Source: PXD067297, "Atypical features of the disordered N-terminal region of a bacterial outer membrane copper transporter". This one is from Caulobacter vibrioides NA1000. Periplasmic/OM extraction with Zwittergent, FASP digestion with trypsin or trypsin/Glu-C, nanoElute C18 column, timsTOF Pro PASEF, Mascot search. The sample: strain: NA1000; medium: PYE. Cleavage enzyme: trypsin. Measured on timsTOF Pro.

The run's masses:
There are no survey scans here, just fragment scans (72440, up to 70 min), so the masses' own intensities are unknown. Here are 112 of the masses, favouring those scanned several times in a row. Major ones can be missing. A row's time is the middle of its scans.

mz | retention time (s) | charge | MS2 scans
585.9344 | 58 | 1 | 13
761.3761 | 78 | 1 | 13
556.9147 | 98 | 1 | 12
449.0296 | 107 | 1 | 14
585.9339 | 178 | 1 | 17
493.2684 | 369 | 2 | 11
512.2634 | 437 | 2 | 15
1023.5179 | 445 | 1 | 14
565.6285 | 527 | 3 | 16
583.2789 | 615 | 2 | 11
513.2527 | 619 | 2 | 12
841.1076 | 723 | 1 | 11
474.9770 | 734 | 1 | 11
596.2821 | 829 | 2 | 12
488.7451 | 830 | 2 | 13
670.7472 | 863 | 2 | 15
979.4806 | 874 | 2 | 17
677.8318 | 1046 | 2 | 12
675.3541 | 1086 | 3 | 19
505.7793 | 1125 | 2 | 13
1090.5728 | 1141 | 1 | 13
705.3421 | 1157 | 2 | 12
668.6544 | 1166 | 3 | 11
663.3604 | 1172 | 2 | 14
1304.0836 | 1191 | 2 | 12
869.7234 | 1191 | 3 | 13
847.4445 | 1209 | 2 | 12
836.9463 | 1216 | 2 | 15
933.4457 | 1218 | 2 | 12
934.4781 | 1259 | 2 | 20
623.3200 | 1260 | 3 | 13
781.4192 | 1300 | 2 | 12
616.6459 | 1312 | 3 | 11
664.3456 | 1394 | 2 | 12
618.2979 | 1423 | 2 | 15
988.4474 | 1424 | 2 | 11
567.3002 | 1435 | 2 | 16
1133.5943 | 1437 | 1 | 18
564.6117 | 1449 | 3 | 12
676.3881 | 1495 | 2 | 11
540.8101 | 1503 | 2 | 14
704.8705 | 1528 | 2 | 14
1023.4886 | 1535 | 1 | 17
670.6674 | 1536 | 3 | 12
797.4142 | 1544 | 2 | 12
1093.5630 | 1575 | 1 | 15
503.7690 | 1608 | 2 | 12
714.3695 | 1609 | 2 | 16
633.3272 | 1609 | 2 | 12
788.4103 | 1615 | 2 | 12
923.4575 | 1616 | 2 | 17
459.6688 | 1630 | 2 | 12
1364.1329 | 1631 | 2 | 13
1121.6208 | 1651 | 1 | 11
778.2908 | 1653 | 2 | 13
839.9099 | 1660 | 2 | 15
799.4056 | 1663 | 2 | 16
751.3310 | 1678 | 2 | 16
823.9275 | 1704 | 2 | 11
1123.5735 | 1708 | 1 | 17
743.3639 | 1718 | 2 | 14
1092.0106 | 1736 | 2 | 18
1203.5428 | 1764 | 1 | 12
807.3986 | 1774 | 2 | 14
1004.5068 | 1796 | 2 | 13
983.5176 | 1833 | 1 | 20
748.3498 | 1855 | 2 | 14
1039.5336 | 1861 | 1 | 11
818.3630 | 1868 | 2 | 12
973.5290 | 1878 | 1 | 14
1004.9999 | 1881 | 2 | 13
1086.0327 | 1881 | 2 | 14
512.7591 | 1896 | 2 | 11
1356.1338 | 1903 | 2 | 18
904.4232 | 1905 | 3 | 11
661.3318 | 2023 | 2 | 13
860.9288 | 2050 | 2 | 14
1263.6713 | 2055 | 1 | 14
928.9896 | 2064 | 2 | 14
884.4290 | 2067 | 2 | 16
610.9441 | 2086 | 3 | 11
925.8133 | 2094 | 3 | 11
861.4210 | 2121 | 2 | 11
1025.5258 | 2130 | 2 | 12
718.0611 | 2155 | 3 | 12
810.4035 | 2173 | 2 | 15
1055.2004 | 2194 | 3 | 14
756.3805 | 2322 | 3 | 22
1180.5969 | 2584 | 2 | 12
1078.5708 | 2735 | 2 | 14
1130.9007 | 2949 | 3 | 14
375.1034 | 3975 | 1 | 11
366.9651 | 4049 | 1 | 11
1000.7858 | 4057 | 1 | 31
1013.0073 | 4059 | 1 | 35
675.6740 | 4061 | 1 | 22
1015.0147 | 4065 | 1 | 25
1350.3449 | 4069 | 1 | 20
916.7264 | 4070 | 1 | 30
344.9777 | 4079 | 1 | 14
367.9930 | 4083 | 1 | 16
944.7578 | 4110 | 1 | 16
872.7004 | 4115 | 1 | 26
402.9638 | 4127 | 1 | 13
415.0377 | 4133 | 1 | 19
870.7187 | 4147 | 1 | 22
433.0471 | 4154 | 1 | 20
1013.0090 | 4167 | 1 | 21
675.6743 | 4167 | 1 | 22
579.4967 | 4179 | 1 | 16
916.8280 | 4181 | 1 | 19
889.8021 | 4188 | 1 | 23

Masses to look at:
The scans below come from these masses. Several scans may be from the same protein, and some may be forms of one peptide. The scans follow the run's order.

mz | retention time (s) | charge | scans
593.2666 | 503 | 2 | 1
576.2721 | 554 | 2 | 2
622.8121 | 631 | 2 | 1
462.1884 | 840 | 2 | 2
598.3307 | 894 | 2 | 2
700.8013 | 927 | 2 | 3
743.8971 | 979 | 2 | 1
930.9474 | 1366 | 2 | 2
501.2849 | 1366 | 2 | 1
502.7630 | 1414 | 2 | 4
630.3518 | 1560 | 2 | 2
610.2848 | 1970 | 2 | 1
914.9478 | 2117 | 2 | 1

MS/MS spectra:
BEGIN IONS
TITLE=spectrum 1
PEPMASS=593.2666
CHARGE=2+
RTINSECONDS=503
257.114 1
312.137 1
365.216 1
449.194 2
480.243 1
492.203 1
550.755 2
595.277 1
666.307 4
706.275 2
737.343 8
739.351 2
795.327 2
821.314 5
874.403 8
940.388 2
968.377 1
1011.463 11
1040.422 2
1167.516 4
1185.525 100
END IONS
Peak identities:
365.216	y3
480.243	y4
666.307	y6
737.343	y7
821.314	b8
874.403	y8
940.388	a9
968.377	b9
1011.463	y9
1185.525	parent
Peptide: SSHHAGEDFAK, 0.99
Source protein: Lipoyl synthase (lipA, B8GW82)

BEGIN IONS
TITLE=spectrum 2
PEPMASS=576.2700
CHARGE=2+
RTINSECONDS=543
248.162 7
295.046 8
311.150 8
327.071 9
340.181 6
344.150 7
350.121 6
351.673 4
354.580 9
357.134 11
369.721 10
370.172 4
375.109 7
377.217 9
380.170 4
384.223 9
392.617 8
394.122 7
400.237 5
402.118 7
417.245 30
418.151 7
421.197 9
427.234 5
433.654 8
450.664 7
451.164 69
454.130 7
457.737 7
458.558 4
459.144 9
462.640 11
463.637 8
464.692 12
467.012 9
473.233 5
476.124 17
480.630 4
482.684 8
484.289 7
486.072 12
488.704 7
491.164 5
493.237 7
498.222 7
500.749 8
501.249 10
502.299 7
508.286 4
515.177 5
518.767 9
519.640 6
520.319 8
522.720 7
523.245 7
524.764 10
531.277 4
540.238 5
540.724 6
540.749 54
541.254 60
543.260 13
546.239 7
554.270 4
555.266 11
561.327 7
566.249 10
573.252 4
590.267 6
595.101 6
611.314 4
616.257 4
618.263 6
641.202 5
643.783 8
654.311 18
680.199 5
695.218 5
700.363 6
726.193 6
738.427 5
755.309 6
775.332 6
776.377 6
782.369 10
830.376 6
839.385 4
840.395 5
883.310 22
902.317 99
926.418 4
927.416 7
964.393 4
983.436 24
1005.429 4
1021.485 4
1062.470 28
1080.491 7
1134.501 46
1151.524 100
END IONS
Peak identities:
248.162	y2
370.172	b5
473.233	y4-H2O
498.222	b6
540.749	y10^2
541.254	y10^2 isotope
654.311	y5
775.332	b8
782.369	y6
839.385	y7
926.418	y8
983.436	y9
1005.429	b10
1062.470	y10-H2O
1080.491	y10
1151.524	parent
Peptide: APGSGQYNETK, 0.99
Source protein: Lipoyl synthase (lipA, B8GW82)

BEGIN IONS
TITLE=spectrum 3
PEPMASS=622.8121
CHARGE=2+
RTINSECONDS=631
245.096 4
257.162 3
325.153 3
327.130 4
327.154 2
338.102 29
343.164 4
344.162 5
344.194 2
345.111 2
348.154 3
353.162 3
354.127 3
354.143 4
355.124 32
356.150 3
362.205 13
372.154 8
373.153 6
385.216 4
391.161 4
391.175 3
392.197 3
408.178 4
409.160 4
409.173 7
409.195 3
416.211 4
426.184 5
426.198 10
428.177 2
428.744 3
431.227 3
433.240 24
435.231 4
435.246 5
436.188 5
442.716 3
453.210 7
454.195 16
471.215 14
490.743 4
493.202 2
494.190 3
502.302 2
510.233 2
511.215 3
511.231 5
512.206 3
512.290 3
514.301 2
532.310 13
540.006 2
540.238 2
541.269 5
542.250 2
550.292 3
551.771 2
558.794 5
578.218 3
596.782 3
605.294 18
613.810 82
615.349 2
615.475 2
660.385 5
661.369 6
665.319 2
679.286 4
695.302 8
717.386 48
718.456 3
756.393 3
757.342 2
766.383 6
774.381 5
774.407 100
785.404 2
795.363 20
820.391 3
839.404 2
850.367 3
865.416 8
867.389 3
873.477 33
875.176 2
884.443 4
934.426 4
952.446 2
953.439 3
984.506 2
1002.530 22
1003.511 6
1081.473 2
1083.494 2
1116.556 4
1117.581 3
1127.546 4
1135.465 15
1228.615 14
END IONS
Peak identities:
257.162	y2-H2O
325.153	NEV-H2O internal
343.164	NEV internal
344.162	a3
344.194	y3-H2O
354.143	b3-H2O
355.124	b3-NH3
362.205	y3
372.154	b3
416.211	y4-NH3
433.240	y4
453.210	b4-H2O
454.195	b4-NH3
471.215	b4
510.233	b5-H2O
511.215	b5-NH3
514.301	y5-H2O
532.310	y5
558.794	y11^2
613.810	parent-H2O^2
695.302	b7-H2O
717.386	y7
756.393	y8-H2O
774.407	y8
795.363	b8-NH3
865.416	b9-H2O
873.477	y9
952.446	b10-H2O
953.439	b10-NH3
984.506	y10-H2O
1002.530	y10
1081.473	b11-NH3
1116.556	y11
Peptide: QNEVGGQVASQK, 0.99
Source protein: Flagellar hook-associated protein FlgL (flgL, A0A0H3C873)

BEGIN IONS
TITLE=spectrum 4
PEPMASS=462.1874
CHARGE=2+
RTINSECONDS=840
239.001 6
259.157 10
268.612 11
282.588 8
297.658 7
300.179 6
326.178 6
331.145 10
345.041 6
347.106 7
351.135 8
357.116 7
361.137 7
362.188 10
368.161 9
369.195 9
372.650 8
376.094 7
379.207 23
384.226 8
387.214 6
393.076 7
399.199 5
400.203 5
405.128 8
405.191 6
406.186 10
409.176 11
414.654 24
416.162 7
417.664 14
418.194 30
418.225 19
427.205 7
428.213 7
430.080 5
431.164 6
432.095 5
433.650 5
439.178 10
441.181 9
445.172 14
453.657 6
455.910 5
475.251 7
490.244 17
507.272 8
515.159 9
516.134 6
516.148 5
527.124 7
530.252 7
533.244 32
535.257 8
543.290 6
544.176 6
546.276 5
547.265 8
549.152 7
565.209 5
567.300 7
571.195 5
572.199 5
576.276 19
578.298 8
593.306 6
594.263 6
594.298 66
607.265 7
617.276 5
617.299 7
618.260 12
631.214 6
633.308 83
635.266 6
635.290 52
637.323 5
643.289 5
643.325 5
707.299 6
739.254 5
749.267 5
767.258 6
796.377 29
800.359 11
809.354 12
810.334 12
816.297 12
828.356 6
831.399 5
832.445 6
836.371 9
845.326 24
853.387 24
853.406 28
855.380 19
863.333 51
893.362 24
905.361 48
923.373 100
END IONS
Peak identities: nothing assigned
Peptide: unidentified

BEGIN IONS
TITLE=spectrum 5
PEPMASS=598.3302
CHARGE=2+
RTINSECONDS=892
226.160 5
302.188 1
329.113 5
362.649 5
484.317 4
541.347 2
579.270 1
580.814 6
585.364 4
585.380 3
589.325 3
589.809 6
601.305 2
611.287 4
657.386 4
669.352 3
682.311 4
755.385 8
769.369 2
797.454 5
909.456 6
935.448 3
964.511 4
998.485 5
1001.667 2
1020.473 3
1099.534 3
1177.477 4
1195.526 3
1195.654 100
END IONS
Peak identities:
484.317	y4
585.364	y5
589.325	parent-H2O^2
589.809	parent-NH3^2
611.287	b5
797.454	y7
1195.654	parent
Peptide: QNRPDTPVLR, 0.90
Source protein: Lipoyl synthase (lipA, B8GW82)

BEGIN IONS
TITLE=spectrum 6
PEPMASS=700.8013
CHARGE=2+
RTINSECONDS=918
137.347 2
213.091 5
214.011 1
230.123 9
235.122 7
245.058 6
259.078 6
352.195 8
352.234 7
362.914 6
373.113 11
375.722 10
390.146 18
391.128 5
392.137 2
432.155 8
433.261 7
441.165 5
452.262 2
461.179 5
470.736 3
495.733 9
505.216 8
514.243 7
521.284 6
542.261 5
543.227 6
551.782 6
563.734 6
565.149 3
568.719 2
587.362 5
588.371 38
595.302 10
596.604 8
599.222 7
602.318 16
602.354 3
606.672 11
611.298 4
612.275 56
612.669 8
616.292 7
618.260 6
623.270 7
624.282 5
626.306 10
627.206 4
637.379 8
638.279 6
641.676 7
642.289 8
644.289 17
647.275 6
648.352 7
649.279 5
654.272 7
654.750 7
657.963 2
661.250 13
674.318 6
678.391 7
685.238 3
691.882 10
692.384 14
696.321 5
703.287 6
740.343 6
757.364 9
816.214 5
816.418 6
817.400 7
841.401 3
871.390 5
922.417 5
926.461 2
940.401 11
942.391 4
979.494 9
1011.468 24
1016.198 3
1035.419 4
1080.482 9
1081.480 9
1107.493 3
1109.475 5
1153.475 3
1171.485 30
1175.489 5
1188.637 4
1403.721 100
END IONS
Peak identities:
213.091	y2-NH3
352.195	b3
373.113	y3-NH3
390.146	y3
433.261	b4-H2O
461.179	y4
611.298	b5
661.250	y6
740.343	b6
922.417	b8-H2O
940.401	b8
1011.468	b9
1153.475	b10-H2O
1171.485	b10
Peptide: LHTVC[+57.0215]EEAAC[+57.0215]PN, 0.99
Source protein: Lipoyl synthase (lipA, B8GW82)

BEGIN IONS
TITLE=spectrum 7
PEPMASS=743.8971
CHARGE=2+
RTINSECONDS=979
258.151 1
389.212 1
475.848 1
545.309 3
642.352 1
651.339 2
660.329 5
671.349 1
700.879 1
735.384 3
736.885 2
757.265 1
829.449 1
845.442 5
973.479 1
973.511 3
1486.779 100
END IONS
Peak identities:
389.212	y3
545.309	y5
642.352	b6
660.329	y6
735.384	parent-NH3^2
845.442	y8
973.511	y9
1486.779	parent
Peptide: SVVDIQGKN[+0.9840]GVNQK, 0.90
Source protein: Flagellar hook-associated protein FlgL (flgL, A0A0H3C873)

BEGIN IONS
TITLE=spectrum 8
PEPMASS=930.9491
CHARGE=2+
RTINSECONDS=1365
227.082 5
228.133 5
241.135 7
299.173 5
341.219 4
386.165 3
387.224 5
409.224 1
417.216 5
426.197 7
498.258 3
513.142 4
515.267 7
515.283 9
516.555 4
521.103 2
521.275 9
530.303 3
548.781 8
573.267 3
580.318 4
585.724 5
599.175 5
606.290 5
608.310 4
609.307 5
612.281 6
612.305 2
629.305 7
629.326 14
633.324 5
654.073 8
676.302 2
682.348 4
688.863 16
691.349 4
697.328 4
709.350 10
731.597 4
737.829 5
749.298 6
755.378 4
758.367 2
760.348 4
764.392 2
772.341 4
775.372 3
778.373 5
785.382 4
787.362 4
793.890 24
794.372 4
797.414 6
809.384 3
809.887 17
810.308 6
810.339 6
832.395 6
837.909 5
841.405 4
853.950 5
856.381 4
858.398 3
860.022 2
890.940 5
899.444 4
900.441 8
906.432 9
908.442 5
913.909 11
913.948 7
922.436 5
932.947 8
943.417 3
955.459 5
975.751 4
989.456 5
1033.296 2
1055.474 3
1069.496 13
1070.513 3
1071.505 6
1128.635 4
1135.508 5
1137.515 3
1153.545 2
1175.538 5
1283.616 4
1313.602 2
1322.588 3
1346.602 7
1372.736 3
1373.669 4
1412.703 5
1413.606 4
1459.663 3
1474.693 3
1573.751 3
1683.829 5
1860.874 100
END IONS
Peak identities:
387.224	b4
498.258	b5-NH3
515.283	b5
521.275	y4
608.310	y5
612.305	b6-NH3
629.326	b6
691.349	y6-H2O
709.350	y6
737.829	y12^2
775.372	b7-NH3
778.373	y13-H2O^2
787.362	y13^2
837.909	y14^2
856.381	y7
906.432	b8
922.436	parent-NH3^2
955.459	y8
1069.496	y9
1135.508	b10-NH3
1322.588	b12-H2O
1346.602	y11
1474.693	y12
1573.751	y13
1860.874	parent
Peptide: VSTVQNYNVM[+15.9949]TSNLM[+15.9949]K, 0.99
Source protein: Flagellar hook-associated protein FlgL (flgL, A0A0H3C873)

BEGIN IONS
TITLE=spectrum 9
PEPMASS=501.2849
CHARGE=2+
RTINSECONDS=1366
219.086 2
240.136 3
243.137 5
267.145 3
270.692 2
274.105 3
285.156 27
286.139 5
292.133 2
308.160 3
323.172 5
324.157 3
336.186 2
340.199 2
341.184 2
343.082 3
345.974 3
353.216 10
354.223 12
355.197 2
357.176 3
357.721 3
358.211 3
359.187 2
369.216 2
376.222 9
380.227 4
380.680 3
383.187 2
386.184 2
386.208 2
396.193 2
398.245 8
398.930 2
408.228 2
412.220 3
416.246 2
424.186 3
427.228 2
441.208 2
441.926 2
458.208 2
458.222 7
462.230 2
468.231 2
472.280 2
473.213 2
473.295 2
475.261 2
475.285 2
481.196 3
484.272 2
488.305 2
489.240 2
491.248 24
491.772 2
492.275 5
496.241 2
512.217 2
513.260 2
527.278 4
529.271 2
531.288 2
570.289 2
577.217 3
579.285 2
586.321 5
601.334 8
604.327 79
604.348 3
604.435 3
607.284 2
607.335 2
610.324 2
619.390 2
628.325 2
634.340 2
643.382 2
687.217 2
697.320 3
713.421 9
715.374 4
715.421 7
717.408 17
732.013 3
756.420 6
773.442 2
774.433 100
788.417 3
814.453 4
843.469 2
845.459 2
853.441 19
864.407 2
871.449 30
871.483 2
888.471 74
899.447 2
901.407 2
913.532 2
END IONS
Peak identities:
267.145	b3-H2O
285.156	b3
357.176	LDQ internal
358.211	y3-H2O
359.187	y3-NH3
376.222	y3
380.227	b4-H2O
398.245	b4
458.222	LDQT internal
491.248	y4
492.275	parent-H2O^2
586.321	y5-H2O
604.327	y5
717.408	y6
756.420	y7-H2O
774.433	y7
871.449	y8-NH3
888.471	y8
Peptide: INGLLDQTK, 0.99
Source protein: Flagellar hook-associated protein FlgL (flgL, A0A0H3C873)

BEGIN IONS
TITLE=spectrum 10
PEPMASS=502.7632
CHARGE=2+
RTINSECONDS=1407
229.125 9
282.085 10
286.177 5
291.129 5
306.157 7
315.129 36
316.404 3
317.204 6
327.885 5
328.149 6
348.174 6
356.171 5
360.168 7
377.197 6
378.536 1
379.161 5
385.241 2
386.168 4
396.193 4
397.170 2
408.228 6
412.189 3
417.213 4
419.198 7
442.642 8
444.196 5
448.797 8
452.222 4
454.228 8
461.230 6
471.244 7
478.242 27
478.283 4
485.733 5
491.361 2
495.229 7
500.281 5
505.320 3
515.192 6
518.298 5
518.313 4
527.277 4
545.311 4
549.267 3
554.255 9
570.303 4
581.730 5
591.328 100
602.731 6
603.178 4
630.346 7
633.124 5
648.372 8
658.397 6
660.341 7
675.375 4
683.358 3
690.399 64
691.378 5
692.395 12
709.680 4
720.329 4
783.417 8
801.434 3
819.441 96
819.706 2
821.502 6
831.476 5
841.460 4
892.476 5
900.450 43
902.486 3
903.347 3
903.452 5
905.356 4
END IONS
Peak identities:
286.177	LTA internal
306.157	y2
315.129	b3
360.168	y3-NH3
377.197	y3
385.241	VLTA internal
396.193	b4-H2O
397.170	b4-NH3
417.213	LTAM internal
478.242	y4
527.277	b5
591.328	y5
690.399	y6
801.434	y7-H2O
819.441	y7
Peptide: NAEVLTAMR, 0.99
Source protein: Flagellar hook-associated protein FlgL (flgL, A0A0H3C873)

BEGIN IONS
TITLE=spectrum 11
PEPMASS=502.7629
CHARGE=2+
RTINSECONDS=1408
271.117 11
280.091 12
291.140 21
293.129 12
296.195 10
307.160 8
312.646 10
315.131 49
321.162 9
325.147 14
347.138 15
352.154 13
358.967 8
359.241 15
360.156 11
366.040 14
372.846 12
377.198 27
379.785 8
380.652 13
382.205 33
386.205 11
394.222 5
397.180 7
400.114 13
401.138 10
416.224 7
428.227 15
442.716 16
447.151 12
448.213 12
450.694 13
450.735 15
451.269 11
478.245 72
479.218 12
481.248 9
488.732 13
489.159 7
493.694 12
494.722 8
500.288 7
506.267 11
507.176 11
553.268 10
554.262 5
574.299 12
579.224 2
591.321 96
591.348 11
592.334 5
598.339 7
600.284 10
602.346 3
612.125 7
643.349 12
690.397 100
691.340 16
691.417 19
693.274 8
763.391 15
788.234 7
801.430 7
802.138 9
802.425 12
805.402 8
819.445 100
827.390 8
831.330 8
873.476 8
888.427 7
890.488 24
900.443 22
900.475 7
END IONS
The same precursor as scan 10 and at about the same time. Recurring here: that scan's b3, y3, y4, y5, y6 and y7.
Peak identities:
315.131	b3
377.198	y3
478.245	y4
574.299	y5-NH3
591.321	y5
690.397	y6
801.430	y7-H2O
802.425	y7-NH3
819.445	y7
890.488	y8
Peptide: NAEVLTAMR, 0.99
Source protein: Flagellar hook-associated protein FlgL (flgL, A0A0H3C873)

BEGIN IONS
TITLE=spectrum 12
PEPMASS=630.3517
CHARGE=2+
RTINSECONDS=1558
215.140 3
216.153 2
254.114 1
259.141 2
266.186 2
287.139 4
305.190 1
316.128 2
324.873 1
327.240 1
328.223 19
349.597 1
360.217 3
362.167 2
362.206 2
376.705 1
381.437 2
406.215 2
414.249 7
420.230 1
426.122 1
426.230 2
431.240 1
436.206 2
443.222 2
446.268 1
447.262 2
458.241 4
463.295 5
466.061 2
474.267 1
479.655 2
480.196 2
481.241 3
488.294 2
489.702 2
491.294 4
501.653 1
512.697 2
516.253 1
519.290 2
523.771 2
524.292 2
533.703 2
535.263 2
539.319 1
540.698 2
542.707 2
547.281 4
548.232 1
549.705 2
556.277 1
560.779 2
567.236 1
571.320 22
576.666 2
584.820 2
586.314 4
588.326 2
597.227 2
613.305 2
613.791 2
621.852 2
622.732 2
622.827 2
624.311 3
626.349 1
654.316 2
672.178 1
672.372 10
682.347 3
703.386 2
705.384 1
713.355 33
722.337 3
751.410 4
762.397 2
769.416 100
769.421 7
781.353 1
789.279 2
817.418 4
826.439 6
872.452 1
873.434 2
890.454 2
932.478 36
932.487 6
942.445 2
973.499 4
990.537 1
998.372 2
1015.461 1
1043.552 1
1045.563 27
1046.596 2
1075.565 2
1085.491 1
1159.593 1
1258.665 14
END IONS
Peak identities:
215.140	b2
328.223	b3
376.705	y8-NH3^2
458.241	y9-NH3^2
463.295	a4
474.267	y5
481.241	PTPNA internal
491.294	b4
571.320	y6
621.852	parent-NH3^2
672.372	y7
751.410	y8-H2O
769.421	y8
932.487	y9
1045.563	y10
Peptide: TILYPTPNAAAK, 0.99
Source protein: Putrescine-binding periplasmic protein (CCNA_03239, A0A0H3CBV6)

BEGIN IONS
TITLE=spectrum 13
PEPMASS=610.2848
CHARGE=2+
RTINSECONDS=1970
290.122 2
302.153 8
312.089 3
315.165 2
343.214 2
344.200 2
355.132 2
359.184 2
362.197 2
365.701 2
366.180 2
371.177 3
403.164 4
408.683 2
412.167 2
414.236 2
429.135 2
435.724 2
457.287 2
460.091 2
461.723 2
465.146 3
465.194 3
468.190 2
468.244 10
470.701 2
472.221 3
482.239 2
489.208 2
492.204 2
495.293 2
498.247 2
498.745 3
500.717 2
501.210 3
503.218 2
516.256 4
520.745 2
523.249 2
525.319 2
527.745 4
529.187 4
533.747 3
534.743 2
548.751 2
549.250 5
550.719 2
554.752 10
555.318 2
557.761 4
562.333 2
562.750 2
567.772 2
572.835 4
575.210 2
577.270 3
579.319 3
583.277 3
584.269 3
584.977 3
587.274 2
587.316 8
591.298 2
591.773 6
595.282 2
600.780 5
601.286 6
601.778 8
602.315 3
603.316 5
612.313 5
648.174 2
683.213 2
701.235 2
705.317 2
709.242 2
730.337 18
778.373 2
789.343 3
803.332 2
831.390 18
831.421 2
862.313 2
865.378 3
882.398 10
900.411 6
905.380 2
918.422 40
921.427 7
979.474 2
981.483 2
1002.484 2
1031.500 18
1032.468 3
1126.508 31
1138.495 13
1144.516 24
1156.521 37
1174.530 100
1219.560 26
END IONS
Peak identities:
302.153	b3
371.177	b4-H2O
468.244	y4
472.221	b5-H2O
516.256	y9^2
583.277	y5
601.286	parent-H2O^2
601.778	parent-NH3^2
730.337	y6
831.390	y7
900.411	y8-H2O
918.422	y8
1031.500	y9
1219.560	parent
Peptide: GMLSTFDSAYK, 0.99
Source protein: Flagellar hook-associated protein FlgL (flgL, A0A0H3C873)

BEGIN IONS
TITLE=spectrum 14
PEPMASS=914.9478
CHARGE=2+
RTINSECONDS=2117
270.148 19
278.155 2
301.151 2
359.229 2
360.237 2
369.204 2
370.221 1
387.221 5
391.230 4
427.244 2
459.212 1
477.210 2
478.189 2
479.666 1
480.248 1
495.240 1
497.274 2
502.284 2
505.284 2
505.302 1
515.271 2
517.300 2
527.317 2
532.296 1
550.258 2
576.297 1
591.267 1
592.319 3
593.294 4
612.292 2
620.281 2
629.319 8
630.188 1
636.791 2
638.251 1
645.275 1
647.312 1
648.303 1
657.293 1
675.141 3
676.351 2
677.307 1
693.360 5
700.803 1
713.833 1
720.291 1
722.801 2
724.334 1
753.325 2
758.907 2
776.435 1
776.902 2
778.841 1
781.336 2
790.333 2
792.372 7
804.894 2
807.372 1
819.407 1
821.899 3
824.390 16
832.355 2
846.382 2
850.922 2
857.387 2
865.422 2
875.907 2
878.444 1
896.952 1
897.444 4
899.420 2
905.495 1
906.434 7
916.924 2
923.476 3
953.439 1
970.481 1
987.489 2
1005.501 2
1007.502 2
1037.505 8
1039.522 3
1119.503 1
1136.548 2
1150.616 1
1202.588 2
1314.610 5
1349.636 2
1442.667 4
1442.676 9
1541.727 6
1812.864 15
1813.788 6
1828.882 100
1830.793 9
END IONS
Against scan 8, the neutral mass is about 32.00 Da lighter. Recurring here: that scan's b4, b6 and b8. Shifted by that mass: that scan's y7 to 824.390, y8 to 923.476, y9 to 1037.505, y11 to 1314.610, y12 to 1442.676.
Peak identities:
270.148	b3-H2O
278.155	y2
359.229	a4
387.221	b4
391.230	y3
497.274	b5-H2O
505.284	y4
592.319	y5
612.292	b6-NH3
629.319	b6
693.360	y6
807.372	y7-NH3
821.899	y14^2
824.390	y7
865.422	y15^2
906.434	b8
923.476	y8
987.489	b9-H2O
1005.501	b9
1037.505	y9
1119.503	b10-NH3
1136.548	b10
1314.610	y11
1442.676	y12
1541.727	y13
1828.882	parent
Peptide: VSTVQNYNVMTSNLMK, 0.99
Source protein: Flagellar hook-associated protein FlgL (flgL, A0A0H3C873)

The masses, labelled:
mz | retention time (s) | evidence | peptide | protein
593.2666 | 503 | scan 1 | SSHHAGEDFAK | lipA
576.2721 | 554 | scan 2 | APGSGQYNETK | lipA
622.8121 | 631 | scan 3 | QNEVGGQVASQK | flgL
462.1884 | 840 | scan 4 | unlabelled | -
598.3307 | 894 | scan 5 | QNRPDTPVLR | lipA
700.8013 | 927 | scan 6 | LHTVC[+57.0215]EEAAC[+57.0215]PN | lipA
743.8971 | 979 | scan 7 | SVVDIQGKN[+0.9840]GVNQK | flgL
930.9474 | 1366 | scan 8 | VSTVQNYNVM[+15.9949]TSNLM[+15.9949]K | flgL
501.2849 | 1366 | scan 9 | INGLLDQTK | flgL
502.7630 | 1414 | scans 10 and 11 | NAEVLTAMR | flgL
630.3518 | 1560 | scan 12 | TILYPTPNAAAK | Putrescine-binding periplasmic protein (A0A0H3CBV6)
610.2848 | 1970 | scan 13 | GMLSTFDSAYK | flgL
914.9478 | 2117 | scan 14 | VSTVQNYNVMTSNLMK | flgL

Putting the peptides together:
- Scans 1, 2, 5 and 6: 4 peptides of Lipoyl synthase (lipA, B8GW82). These scans cover residues 24-33, 42-52, 60-71 and 302-312 of its 325 residues.
- Scans 3, 7, 8, 9, 10, 11, 13 and 14: 6 peptides of Flagellar hook-associated protein FlgL (flgL, A0A0H3C873). These scans cover residues 4-19, 24-35, 46-54, 60-68 and 221-245 of its 307 residues.